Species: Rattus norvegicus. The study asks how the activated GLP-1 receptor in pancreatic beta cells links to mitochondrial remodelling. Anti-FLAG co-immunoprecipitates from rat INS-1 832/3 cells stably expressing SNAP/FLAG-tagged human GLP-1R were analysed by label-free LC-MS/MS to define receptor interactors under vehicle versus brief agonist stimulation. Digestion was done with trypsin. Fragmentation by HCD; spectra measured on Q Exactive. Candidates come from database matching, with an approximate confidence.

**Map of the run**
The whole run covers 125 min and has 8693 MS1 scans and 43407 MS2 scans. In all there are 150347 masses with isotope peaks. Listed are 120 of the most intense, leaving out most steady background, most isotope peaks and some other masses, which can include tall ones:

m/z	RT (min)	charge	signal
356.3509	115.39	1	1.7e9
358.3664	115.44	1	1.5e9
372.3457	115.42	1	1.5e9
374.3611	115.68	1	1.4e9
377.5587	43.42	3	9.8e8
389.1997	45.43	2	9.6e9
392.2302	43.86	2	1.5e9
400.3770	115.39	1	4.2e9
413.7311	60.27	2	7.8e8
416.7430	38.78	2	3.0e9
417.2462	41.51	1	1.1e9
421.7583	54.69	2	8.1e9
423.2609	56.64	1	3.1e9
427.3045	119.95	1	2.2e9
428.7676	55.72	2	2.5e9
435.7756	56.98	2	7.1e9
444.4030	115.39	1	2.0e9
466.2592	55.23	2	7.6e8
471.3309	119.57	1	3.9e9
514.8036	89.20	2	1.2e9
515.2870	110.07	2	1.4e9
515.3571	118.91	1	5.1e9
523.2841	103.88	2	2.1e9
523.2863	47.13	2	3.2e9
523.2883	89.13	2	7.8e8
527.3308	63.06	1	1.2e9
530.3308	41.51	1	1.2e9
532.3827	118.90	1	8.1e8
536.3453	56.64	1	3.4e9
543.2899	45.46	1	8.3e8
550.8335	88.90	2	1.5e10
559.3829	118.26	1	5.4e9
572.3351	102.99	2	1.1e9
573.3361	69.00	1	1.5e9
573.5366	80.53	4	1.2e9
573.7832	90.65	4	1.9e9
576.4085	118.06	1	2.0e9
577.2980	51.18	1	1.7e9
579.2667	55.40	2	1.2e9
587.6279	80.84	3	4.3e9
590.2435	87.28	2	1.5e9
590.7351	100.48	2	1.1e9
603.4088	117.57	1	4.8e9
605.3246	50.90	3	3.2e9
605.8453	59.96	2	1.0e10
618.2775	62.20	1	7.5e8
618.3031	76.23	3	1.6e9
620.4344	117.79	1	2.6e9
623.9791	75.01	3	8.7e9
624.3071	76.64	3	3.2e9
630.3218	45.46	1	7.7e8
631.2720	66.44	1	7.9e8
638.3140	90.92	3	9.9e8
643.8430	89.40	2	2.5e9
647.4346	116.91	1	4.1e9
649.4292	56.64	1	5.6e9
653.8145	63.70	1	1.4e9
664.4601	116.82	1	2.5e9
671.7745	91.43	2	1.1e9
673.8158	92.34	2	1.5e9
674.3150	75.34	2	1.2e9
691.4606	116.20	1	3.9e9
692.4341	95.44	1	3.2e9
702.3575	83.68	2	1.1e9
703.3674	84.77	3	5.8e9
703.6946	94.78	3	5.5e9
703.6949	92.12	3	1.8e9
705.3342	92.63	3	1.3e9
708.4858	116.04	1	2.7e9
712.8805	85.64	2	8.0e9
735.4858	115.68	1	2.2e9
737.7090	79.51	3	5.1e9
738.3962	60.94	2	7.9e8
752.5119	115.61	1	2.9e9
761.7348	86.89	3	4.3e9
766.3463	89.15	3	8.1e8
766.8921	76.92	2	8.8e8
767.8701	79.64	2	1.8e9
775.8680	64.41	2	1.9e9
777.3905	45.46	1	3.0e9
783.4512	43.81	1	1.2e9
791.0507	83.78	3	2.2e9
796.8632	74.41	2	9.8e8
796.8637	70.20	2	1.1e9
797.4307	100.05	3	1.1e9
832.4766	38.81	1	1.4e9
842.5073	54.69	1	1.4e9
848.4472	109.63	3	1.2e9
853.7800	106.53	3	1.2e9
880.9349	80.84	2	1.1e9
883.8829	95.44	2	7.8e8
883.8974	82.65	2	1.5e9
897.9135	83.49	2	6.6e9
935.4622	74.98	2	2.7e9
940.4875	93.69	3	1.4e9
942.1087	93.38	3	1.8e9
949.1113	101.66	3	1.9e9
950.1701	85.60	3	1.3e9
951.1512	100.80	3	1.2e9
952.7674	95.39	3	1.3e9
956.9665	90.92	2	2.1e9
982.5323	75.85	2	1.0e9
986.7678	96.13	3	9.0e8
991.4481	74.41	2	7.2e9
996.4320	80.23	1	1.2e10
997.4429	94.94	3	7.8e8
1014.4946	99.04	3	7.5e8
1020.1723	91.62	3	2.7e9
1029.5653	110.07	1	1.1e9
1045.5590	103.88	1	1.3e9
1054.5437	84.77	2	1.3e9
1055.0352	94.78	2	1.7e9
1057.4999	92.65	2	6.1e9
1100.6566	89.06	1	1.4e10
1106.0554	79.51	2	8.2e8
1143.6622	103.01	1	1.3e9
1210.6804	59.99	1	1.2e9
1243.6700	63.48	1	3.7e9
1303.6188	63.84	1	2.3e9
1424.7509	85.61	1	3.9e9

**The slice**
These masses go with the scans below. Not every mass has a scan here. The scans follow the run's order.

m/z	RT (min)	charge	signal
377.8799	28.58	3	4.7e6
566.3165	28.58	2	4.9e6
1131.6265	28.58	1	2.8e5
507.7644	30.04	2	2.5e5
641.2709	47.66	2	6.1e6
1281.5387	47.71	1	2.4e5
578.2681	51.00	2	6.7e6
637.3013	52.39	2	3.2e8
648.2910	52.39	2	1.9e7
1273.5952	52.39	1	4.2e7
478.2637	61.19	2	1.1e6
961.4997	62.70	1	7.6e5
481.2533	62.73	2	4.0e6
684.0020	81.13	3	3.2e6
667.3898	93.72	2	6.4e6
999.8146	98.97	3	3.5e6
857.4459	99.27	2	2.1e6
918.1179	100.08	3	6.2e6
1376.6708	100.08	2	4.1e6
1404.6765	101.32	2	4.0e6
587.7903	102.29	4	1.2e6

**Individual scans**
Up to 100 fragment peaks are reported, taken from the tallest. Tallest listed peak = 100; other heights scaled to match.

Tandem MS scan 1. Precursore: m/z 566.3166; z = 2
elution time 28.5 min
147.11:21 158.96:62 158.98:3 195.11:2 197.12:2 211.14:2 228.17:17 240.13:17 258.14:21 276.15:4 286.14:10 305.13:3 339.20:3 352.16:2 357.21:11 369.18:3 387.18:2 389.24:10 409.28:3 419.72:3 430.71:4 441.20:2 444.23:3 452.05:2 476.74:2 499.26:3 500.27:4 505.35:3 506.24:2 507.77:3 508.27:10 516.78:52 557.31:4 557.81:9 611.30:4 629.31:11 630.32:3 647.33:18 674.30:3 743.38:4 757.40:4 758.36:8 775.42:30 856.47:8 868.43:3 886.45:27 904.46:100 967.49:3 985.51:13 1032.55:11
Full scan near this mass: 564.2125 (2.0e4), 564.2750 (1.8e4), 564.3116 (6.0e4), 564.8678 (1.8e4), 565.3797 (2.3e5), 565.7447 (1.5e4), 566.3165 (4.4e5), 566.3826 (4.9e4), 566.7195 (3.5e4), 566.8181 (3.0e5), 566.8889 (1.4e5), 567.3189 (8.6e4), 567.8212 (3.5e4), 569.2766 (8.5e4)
Match: VKEKEELEK
Conf.: almost certain, 99%
Next best: -
Peaks accounted for:
y7	904.46
y8++	516.78
y6	775.42
y7-H2O	886.45
y1	147.11
y2-H2O	258.14
y5	647.33
b2	228.17
b8	985.51
b3	357.21
y8	1032.55
y5-H2O	629.31
y8-NH3++	508.27
y3	389.24
b7	856.47
y6-H2O	757.40
y2	276.15
y4-H2O	500.27
parent-H2O++	557.31
y8-H2O++	507.77
int. EKE-H2O	369.18
b3-H2O	339.20
int. EKE	387.18
b2-NH3	211.14

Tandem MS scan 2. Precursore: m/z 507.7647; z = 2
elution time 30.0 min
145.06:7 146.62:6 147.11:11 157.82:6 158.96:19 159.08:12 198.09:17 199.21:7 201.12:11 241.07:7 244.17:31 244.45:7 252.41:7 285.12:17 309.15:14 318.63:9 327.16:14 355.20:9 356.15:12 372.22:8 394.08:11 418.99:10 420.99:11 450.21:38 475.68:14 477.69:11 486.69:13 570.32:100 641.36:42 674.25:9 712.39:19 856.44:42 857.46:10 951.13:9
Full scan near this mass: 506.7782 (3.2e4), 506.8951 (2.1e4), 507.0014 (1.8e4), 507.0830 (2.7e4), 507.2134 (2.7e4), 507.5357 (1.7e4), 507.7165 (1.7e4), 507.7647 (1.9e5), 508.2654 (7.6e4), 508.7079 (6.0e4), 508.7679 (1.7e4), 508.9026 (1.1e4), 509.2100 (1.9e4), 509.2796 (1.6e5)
Match: ASGSAAPTQPK
Conf.: almost certain, 99%
Next best: -
Peaks accounted for:
y5	570.32
y9	856.44
y6	641.36
y2	244.17
y7	712.39
b3-H2O	198.09
b4-H2O	285.12
int. PTQ	327.16
int. PTQ-H2O	309.15
b5-H2O	356.15
b2	159.08
y1	147.11
y3-NH3	355.20
y3	372.22
int. SG	145.06

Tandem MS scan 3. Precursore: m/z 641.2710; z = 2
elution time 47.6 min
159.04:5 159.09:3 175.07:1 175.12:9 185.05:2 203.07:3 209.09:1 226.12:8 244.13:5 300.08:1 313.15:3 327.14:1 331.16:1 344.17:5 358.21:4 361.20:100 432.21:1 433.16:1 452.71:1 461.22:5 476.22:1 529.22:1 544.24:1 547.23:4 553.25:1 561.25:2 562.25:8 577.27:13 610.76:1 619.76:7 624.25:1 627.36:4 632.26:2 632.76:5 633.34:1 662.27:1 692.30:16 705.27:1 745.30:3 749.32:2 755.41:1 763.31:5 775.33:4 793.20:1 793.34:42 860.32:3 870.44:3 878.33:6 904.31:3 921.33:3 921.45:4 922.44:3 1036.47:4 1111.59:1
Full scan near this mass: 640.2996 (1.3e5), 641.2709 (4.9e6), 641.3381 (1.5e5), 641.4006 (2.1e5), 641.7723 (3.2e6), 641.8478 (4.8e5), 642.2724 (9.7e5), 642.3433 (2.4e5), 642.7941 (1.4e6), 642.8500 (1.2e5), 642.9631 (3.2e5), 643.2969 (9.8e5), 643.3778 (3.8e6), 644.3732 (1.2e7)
Match: [Carbamyl]-DSDKTDTDWR
Conf.: highly likely, 90%
Next best: -
Peaks accounted for:
y2	361.20
y6	793.34
y5	692.30
y4	577.27
y1	175.12
y9++	562.25
parent-NH3++	632.76
int. DK	244.13
y7++	461.22
b1	159.04
y2-NH3	344.17
y8	1036.47
y6-H2O	775.33
int. SDK-H2O	313.15
int. SD	203.07
b8-NH3	904.31
W immonium	159.09
parent-H2O++	632.26
int. SD-H2O	185.05
y9-H2O++	553.25
b6	705.27
int. TDTD	433.16
y3	476.22
int. SDKT	432.21
int. SDK	331.16
y7-NH3++	452.71
int. SD-CO	175.07

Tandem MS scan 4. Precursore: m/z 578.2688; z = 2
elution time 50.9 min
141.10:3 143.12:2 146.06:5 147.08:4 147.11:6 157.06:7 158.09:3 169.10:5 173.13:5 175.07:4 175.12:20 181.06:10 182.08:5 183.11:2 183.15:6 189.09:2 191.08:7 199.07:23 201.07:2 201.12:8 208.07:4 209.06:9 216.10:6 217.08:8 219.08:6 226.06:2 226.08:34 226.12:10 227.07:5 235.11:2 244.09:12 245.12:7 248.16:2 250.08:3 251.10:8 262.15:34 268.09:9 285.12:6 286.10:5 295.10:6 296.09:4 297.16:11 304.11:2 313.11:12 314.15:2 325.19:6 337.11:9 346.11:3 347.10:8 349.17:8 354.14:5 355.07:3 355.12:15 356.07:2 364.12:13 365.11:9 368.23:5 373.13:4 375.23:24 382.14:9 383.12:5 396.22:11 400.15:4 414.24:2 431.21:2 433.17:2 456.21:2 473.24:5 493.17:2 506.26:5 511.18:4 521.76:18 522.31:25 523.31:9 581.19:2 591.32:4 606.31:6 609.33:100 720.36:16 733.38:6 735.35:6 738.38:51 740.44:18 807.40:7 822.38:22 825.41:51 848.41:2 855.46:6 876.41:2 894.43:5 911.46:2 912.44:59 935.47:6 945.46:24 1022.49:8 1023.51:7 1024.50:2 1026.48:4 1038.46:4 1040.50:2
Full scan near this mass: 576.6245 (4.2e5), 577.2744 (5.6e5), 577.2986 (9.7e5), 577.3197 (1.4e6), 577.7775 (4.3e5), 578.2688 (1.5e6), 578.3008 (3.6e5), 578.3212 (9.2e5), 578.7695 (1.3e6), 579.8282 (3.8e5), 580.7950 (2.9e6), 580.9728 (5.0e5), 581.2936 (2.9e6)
Match: ENSSESFISR
Conf.: almost certain, 99%
Next best: -
Peaks accounted for:
y5	609.33
y8	912.44
y7	825.41
y6	738.38
b2-H2O	226.08
y2	262.15
y3	375.23
int. SE-H2O	199.07
y1	175.12
y6-H2O	720.36
b2	244.09
b3-H2O	313.11
int. IS	201.12
int. SE	217.08
y2-NH3	245.12
int. SS-H2O	157.06
y7-H2O	807.40
a2	216.10
y8-H2O	894.43
int. SSE-H2O	286.10
b2-NH3	227.07
int. IS-CO	173.13
int. SS-CO	147.08
y9	1026.48
y5-H2O	591.32
b4-H2O	400.15
int. SS	175.07
y1-NH3	158.09
int. SE-CO	189.09
int. IS-H2O	183.11
int. SF	235.11
int. SSE	304.11

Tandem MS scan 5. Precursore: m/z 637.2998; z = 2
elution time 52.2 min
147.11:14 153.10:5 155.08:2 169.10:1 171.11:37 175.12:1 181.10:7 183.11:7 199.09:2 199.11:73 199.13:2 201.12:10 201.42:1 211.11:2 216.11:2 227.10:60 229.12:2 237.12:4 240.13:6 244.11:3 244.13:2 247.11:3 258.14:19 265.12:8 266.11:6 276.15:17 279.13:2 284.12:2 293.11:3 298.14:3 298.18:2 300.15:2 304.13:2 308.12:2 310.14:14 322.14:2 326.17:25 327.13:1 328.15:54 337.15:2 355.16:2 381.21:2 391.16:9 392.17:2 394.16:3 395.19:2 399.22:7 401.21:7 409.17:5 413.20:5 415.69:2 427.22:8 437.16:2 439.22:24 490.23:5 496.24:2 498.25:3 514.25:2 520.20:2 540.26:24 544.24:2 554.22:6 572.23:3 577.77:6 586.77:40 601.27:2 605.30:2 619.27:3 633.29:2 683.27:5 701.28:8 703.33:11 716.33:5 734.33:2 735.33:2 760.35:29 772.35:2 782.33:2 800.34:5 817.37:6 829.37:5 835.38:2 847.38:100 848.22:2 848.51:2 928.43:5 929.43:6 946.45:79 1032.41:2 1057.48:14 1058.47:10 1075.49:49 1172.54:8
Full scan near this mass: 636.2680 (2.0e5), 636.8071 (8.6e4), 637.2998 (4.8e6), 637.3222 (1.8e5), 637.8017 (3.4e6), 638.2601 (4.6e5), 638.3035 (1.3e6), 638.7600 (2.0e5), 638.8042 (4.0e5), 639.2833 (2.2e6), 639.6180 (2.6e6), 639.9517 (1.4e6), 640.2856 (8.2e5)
Match: TPEVSGYTYEK
Conf.: almost certain, 99%
Next best: -
Peaks accounted for:
y7	847.38
y8	946.45
b2	199.11
int. PE	227.10
b3	328.15
y9	1075.49
y10++	586.77
a2	171.11
y6	760.35
int. PEV	326.17
y3	439.22
y4	540.26
y2-H2O	258.14
y2	276.15
y1	147.11
b3-H2O	310.14
y9-H2O	1057.48
y5	703.33
int. EV-CO	201.12
b4	427.22
int. YT	265.12
y10	1172.54
b2-H2O	181.10
a4	399.22
y10-H2O++	577.77
y8-H2O 13C	929.43
b8-H2O	817.37
int. PEVS	413.20
y7-H2O	829.37
b7-H2O	716.33
y8-H2O	928.43
int. SGYT	409.17
int. YT-CO	237.12
int. TYE	394.16
int. YE	293.11
int. YT-H2O	247.11
int. PEVSGY	633.29
int. GYT	322.14
int. EV	229.12
int. GYT-H2O	304.13
b8	835.38
int. VSG	244.13
int. EV-H2O	211.11
b5	514.25
b7	734.33
int. SGY	308.12
a3	300.15
b5-H2O	496.24

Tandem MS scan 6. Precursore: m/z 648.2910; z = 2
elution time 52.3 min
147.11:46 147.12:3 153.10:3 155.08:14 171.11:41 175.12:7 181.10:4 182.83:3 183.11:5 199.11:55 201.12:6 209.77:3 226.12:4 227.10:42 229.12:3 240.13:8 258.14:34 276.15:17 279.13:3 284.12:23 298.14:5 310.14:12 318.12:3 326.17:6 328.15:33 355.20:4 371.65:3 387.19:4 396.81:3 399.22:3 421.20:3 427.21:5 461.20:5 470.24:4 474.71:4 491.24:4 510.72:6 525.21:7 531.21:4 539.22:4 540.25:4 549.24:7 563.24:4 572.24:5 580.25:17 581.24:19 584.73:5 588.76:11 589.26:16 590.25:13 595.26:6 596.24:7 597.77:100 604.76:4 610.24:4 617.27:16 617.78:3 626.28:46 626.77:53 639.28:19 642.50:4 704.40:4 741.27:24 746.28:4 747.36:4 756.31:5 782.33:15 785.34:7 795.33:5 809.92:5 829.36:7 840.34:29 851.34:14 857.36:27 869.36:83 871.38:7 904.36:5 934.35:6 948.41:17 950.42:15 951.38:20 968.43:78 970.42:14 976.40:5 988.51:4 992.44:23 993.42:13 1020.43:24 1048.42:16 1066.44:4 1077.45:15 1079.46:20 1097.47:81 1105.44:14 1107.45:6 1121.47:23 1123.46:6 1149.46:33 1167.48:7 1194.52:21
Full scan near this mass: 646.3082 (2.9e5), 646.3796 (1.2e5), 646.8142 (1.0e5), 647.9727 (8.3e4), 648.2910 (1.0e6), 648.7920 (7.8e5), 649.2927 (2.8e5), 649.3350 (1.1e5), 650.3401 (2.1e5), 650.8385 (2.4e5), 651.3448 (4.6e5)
Match: no confident match

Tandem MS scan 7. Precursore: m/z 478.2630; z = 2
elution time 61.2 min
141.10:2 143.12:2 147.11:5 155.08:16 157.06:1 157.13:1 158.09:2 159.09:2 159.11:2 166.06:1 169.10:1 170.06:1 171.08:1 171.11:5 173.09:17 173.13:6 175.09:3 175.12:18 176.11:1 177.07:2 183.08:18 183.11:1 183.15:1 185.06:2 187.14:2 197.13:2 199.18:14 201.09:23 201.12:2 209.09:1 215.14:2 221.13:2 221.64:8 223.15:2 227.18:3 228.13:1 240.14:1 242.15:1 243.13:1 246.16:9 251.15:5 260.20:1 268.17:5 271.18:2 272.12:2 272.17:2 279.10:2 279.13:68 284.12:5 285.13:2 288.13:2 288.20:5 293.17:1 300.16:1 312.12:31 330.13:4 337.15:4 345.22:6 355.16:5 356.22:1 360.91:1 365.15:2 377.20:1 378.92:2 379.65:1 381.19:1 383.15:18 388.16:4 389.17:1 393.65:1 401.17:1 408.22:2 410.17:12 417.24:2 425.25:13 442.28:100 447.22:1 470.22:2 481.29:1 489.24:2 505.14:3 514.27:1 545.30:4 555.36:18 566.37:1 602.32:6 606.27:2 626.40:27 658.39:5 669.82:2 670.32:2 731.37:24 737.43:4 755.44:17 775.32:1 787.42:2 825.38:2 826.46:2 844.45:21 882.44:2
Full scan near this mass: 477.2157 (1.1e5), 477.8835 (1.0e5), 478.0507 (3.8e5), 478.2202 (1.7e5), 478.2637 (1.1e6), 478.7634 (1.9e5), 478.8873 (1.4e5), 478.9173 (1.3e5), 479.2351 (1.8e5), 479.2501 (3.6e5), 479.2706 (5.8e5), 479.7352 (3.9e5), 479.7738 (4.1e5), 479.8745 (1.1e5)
Match: EAEALPGLR
Conf.: almost certain, 99%
Next best: -
Peaks accounted for:
y4	442.28
b3-H2O	312.12
y6	626.40
b2	201.09
y5	555.36
b2-H2O	183.08
b4-H2O	383.15
y1	175.12
y7	755.44
a2	173.09
int. PG	155.08
y4-NH3	425.25
y4++	221.64
y3	345.22
int. LPG	268.17
y2	288.20
int. GL	171.11
b3	330.13
y7-H2O	737.43
y1-NH3	158.09
y2-NH3	271.18
int. GL-CO	143.12
int. AEA	272.12
b4	401.17

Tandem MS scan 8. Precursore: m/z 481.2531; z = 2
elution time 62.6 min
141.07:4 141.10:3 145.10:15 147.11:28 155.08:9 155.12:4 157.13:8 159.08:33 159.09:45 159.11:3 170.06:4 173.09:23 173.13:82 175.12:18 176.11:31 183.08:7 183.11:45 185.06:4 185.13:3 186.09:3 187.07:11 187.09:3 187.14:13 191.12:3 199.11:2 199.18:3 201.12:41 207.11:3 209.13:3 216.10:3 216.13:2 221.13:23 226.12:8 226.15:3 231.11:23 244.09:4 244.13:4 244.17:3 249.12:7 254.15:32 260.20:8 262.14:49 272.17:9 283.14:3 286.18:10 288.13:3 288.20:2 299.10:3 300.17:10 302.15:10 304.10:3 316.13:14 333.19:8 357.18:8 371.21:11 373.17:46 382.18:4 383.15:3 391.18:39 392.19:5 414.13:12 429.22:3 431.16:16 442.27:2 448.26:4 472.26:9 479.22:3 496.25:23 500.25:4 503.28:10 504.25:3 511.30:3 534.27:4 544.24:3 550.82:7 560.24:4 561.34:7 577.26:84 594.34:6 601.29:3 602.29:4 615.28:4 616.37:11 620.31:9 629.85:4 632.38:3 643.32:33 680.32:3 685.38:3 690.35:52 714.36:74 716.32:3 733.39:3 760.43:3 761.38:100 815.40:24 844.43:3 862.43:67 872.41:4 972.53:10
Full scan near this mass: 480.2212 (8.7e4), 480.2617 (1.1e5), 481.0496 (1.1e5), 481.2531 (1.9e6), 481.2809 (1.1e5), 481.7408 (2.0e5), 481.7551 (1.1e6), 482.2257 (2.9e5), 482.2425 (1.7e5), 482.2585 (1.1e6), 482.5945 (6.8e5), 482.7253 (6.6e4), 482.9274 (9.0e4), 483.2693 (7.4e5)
Match: VTALWEDK
Conf.: almost certain, 99%
Next best: -
Peaks accounted for:
y6	761.38
y4	577.26
a2	173.13
y7	862.43
y5	690.35
y2	262.14
y3-H2O	373.17
W immonium	159.09
b2-H2O	183.11
b2	201.12
y3	391.18
b3-H2O	254.15
y1	147.11
int. TA	173.09
int. WED	431.16
int. TA-CO	145.10
int. WE	316.13
int. ALW	371.21
int. LW	300.17
int. TAL	286.18
int. TALW	472.26
int. TA-H2O	155.08
int. AL-CO	157.13
y4-NH3	560.24
y2-H2O	244.13
int. ALWE	500.25
int. LWE	429.22
a3	244.17
int. WE-CO	288.13
int. AL	185.13
int. LWED	544.24

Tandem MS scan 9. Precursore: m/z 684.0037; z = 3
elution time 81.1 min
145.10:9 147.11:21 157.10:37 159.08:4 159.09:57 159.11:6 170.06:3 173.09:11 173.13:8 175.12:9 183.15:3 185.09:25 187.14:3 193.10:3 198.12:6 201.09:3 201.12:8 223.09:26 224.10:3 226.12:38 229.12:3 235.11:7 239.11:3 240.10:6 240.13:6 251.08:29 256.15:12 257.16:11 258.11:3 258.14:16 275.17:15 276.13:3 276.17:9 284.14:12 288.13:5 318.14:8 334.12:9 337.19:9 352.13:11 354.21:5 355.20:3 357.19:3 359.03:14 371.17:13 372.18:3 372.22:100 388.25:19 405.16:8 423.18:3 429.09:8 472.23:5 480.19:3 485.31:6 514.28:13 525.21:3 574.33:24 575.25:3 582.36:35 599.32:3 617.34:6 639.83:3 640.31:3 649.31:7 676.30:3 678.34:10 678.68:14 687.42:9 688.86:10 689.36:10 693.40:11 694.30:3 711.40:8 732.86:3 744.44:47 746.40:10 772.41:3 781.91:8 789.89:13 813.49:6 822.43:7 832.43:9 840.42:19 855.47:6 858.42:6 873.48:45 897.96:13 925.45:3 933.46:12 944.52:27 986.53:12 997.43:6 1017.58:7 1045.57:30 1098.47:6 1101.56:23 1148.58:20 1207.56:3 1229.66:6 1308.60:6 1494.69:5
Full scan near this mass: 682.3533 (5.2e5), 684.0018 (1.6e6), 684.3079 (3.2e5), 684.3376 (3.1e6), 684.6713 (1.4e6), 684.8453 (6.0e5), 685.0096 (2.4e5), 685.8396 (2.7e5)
Match: SPWTSDFKDFQEPLPQK
Conf.: almost certain, 99%
Next best: -
Peaks accounted for:
y3	372.22
W immonium	159.09
a2	157.10
y5	582.36
b2	185.09
y9	1101.56
y1	147.11
y14++	840.42
y2-NH3	258.14
y2	275.17
b3	371.17
y13++	789.89
y8	986.53
y15++	933.46
y2-H2O	257.16
y6-H2O	693.40
y11++ 13C	689.36
y11++	688.86
y6	711.40
y7-NH3	822.43
y4	485.31
y10	1229.66
y3-H2O	354.21
y3-NH3	355.20

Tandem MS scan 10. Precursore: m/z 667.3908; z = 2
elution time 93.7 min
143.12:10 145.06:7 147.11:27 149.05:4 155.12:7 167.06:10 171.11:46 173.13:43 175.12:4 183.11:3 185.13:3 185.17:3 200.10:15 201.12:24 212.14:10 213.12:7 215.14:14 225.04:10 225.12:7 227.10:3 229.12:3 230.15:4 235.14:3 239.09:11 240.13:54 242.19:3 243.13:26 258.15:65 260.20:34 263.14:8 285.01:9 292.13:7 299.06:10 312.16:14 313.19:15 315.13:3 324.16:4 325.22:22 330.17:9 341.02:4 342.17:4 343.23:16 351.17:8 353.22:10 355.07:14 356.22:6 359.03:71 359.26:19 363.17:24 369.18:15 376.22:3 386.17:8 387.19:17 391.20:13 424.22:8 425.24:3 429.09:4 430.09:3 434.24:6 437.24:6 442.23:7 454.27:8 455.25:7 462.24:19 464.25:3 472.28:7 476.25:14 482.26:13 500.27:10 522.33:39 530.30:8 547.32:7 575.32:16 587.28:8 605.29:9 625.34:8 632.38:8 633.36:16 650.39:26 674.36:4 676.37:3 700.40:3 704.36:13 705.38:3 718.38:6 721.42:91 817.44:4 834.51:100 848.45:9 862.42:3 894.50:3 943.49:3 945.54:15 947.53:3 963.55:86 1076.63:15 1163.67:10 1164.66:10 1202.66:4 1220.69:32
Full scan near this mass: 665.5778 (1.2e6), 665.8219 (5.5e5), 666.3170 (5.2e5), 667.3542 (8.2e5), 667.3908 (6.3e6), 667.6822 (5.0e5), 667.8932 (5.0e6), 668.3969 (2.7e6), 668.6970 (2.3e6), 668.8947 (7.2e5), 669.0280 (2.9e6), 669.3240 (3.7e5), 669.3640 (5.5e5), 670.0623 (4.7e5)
Match: LGSLELAQYVLK
Conf.: almost certain, 99%
Next best: -
Peaks accounted for:
y7	834.51
y6	721.42
y8	963.55
b3	258.15
b3-H2O	240.13
b2	171.11
int. SL-CO	173.13
y4	522.33
y2	260.20
y11	1220.69
y1	147.11
y5	650.39
int. LE	243.13
int. AQY	363.17
int. SL	201.12
y3	359.26
int. AQYV	462.24
int. GSLE	387.19
y5-NH3	633.36
y8-H2O	945.54
int. AQ	200.10
int. LAQ	313.19
y9	1076.63
int. SLE-H2O	312.16
int. LE-CO	215.14
int. LAQY	476.25
b5-H2O	482.26
int. QYV	391.20
y10	1163.67
b4-H2O	353.22
b5	500.27
a2	143.12
int. SLE	330.17
int. YV	263.14
a5	472.28
int. QY	292.13
int. GS	145.06
int. ELAQ	442.23
int. LE-H2O	225.12
int. LEL	356.22
a3	230.15
int. YV-CO	235.14
int. YVL	376.22
int. SL-H2O	183.11
int. LA	185.13
y2-H2O	242.19

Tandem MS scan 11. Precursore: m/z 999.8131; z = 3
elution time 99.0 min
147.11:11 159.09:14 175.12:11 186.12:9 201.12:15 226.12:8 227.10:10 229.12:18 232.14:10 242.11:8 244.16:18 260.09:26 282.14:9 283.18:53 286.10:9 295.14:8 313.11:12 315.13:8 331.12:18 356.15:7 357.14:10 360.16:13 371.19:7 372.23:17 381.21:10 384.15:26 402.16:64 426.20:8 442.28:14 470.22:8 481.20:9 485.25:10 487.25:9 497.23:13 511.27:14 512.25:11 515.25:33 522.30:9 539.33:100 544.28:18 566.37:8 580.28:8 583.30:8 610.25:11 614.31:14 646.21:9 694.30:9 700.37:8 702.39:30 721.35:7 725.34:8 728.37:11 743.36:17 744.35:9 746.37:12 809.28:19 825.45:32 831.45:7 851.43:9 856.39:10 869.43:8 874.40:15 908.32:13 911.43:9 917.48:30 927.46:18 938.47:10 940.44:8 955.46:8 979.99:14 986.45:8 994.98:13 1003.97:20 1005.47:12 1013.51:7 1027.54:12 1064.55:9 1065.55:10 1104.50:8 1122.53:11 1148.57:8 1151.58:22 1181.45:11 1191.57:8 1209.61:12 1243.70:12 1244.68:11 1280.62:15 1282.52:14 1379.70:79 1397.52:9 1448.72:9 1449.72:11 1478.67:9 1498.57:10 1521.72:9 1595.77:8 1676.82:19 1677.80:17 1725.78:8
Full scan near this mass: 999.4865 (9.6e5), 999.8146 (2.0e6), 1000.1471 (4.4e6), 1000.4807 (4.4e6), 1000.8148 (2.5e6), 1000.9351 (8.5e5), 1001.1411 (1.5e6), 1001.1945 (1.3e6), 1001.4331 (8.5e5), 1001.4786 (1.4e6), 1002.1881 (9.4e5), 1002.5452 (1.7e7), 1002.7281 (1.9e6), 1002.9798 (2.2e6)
Match: SGDAAIVEMVP[Oxidation]GKPM[Oxidation]CVESFSQYPPLGR
Conf.: more likely than not, 70%
Next best: SGDAAIVEM[Oxidation]VPGKPM[Oxidation]CVESFSQYPPLGR (less likely, 20%); SGDAAIVEMVPGKP[Oxidation]M[Oxidation]CVESFSQYPPLGR (less likely, 5%)
Peaks accounted for under the best match:
y5	539.33
y12	1379.70
b5	402.16
int. GKP	283.18
b6	515.25
y8	917.48
y6	702.39
b5-H2O	384.15
b3	260.09
y10	1151.58
y18-H2O++	1003.97
int. VE	229.12
b4	331.12
b8	743.36
int. VE-CO	201.12
b9	874.40
y11	1280.62
y4	442.28
b7	614.31
b6-H2O	497.23
int. VEM	360.16
b4-H2O	313.11
y1	175.12
b9-H2O	856.39
y2	232.14
y9 13C	1065.55
int. GK	186.12
y9	1064.55
a6	487.25
y5-NH3	522.30
int. GDAA	315.13
b8-H2O	725.34
int. DAAI	371.19

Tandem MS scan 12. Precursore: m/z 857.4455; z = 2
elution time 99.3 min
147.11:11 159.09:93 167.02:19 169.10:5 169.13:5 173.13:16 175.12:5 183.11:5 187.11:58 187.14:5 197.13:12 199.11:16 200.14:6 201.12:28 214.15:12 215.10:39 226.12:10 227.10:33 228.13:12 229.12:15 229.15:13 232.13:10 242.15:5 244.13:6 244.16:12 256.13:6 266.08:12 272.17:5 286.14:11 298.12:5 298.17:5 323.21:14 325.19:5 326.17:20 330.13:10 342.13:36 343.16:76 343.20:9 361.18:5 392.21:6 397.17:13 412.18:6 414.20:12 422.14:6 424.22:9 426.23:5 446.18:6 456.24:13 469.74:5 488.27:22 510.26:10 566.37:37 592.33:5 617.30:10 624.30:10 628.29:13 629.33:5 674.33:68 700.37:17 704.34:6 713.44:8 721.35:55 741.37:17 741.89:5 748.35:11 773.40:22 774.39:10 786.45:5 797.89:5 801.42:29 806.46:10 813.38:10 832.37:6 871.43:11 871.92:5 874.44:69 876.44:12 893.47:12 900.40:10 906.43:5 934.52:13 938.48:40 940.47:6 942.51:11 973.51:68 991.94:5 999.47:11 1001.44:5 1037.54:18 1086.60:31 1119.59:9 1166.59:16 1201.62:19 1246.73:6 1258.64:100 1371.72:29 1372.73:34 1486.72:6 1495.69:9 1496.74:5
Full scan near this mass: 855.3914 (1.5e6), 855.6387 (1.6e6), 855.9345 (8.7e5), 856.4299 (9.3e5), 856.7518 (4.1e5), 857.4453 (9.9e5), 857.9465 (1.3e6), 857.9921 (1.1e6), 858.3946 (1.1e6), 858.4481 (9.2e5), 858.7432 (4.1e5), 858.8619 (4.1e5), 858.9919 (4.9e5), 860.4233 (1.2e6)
Match: DVQIGDIVTVGECRPL
Conf.: almost certain, 99%
Next best: -
Peaks accounted for:
y12	1258.64
b3	343.16
y8	874.44
y6	674.33
y9	973.51
a2	187.11
b2	215.10
y13 13C	1372.73
y10	1086.60
y13	1371.72
y7	773.40
y4	488.27
y11	1201.62
b7	741.37
y2	229.15
b4	456.24
b6	628.29
int. QIGD	414.20
int. IGD	286.14
y5	617.30
int. GECR	446.18
y14-NH3++	741.89

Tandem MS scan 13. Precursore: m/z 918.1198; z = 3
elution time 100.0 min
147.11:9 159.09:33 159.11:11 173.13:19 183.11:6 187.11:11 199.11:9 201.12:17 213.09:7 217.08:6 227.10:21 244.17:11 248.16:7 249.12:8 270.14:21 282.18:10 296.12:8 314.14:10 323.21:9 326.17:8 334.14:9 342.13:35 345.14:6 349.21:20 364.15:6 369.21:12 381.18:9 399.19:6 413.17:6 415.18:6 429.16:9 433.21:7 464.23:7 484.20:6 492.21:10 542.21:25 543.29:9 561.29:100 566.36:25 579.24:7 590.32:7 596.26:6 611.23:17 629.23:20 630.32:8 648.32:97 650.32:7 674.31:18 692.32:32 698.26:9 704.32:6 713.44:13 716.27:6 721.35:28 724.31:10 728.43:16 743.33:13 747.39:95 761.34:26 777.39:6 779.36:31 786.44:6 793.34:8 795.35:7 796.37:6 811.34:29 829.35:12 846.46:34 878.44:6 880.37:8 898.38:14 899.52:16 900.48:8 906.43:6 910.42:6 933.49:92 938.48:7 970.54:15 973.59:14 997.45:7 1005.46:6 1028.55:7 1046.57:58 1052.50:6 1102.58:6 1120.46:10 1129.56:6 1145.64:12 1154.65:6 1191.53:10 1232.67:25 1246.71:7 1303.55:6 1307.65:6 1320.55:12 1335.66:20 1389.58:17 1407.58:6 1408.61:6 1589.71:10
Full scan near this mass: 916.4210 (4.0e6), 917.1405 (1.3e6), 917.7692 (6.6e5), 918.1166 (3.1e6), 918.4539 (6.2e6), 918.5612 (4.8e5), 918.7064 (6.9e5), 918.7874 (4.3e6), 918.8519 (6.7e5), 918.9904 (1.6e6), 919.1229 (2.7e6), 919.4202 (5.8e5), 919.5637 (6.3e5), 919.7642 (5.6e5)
Match: FTDQSLSPEDAESLSVLSVVSPDTTK
Conf.: almost certain, 99%
Next best: -
Peaks accounted for:
y5	561.29
y6	648.32
y7	747.39
y9	933.49
y10	1046.57
int. PED	342.13
y8	846.46
b6	692.32
b7	779.36
b7-H2O	761.34
y12	1232.67
int. PEDAE	542.21
int. PE	227.10
y3	349.21
int. SL-CO	173.13
b6-H2O	674.31
b13-H2O	1389.58
int. SL	201.12
b12	1320.55
y11	1145.64
int. SV	187.11
int. SV-CO	159.11
int. SPE	314.14
b15-H2O	1589.71
b4	492.21
y1	147.11
int. SPED	429.16
int. PE-CO	199.11
b2	249.12
int. SPE-H2O	296.12
int. PD	213.09
b5	579.24
y2	248.16
y10-H2O	1028.55
int. PDTT	415.18
b13	1407.58
int. TDQ	345.14
int. SL-H2O	183.11
b9	1005.46
int. PEDA	413.17
int. TD	217.08
b3	364.15
int. VSPD	399.19

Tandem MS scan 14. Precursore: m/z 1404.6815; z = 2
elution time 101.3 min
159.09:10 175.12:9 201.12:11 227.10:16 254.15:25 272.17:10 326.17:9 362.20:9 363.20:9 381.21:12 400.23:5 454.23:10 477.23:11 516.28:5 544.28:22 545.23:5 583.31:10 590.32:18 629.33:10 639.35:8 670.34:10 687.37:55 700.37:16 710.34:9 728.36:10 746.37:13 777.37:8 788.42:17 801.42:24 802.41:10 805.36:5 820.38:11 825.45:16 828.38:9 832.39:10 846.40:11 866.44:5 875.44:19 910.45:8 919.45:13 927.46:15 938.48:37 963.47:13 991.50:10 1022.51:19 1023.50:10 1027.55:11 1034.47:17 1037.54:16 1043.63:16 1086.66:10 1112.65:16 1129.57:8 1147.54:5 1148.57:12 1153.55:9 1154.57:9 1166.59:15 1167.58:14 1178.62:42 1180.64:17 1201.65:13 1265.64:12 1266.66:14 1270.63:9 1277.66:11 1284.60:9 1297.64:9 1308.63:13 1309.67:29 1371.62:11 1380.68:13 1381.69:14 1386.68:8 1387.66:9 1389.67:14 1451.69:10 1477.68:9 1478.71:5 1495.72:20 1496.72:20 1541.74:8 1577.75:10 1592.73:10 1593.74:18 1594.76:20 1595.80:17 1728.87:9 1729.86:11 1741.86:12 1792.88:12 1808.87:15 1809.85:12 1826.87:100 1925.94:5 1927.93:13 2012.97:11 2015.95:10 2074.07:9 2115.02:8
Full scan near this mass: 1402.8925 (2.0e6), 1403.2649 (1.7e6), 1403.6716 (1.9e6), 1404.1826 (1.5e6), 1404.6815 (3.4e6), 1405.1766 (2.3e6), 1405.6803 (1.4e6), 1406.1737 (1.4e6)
Match: ISASSTFTSVPSTGLSMMFSTPIDNTK at M+1
Conf.: almost certain, 99%
Next best: -
Peaks accounted for:
y17	1826.87
y6	687.37
b3-H2O	254.15
y9	1022.51
y8	875.44
y5	590.32
y7	788.42
y17-H2O	1808.87
y18++	963.47
y17-NH3	1809.85
y12	1371.62
b2	201.12
y4	477.23
y19	2012.97
y6-NH3	670.34
y10	1153.55
int. PID	326.17
y3	362.20
y11	1284.60
y14	1541.74
b8-H2O	777.37
b12-H2O	1147.54
y18	1925.94

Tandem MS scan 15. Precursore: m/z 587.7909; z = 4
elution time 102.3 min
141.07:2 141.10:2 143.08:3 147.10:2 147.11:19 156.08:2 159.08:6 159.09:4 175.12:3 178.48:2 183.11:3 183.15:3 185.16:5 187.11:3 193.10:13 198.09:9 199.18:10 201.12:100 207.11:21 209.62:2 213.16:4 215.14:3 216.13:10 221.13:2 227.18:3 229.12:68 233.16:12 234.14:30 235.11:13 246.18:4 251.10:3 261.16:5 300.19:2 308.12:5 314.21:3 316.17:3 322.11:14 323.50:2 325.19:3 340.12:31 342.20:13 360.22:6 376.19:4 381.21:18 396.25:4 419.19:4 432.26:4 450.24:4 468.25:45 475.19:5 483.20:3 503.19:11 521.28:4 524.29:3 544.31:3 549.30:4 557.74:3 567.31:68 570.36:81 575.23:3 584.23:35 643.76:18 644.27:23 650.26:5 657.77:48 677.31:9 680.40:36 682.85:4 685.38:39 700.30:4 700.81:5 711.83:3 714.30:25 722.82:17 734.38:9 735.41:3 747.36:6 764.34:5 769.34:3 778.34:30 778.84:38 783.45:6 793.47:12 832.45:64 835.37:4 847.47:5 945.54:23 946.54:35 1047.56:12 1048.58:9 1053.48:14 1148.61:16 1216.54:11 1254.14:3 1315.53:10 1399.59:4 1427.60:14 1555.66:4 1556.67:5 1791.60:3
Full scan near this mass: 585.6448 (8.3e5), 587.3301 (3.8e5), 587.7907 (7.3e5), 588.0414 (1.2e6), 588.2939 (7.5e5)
Match: SDHYFMDRDFLQIIVSFSK
Conf.: almost certain, 99%
Next best: -
Peaks accounted for:
y5	567.31
b10++	657.77
y4	468.25
b12++ 13C	778.84
y6	680.40
b9++	584.23
b3	340.12
y2	234.14
b12++	778.34
b11++	714.30
y1	147.11
y3	381.21
b11	1427.60
b3-H2O	322.11
y7	793.47
b4	503.19
y2-H2O	216.13
b5	650.26
b12 13C	1556.67
a4	475.19
b12	1555.66
y5-H2O	549.30
int. DFL	376.19
y4-H2O	450.24
b12-H2O++	769.34
b9-H2O++	575.23
int. IVS	300.19
Further peaks fit a co-eluting peptide: DLLFDPLGGVK (2+), giving b2 229.12, y2 246.18, b3 342.20, y4 360.22, y6 570.36, y7 685.38, y8 832.45, y9 945.54

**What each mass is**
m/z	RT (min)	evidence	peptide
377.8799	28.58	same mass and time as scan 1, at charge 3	VKEKEELEK
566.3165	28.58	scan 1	VKEKEELEK
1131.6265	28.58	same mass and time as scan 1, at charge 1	VKEKEELEK
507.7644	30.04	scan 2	ASGSAAPTQPK
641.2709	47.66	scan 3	[Carbamyl]-DSDKTDTDWR
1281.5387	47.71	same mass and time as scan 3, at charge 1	[Carbamyl]-DSDKTDTDWR
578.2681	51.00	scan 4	ENSSESFISR
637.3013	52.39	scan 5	TPEVSGYTYEK
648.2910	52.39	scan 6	not assigned
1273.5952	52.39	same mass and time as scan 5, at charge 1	TPEVSGYTYEK
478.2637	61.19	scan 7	EAEALPGLR
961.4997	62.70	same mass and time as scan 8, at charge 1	VTALWEDK
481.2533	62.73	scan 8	VTALWEDK
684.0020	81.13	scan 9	SPWTSDFKDFQEPLPQK
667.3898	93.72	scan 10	LGSLELAQYVLK
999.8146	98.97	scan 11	SGDAAIVEMVP[Oxidation]GKPM[Oxidation]CVESFSQYPPLGR (site uncertain)
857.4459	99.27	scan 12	DVQIGDIVTVGECRPL
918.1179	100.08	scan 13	FTDQSLSPEDAESLSVLSVVSPDTTK
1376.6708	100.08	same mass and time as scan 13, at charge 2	FTDQSLSPEDAESLSVLSVVSPDTTK
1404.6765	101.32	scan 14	ISASSTFTSVPSTGLSMMFSTPIDNTK at M+1
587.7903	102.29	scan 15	SDHYFMDRDFLQIIVSFSK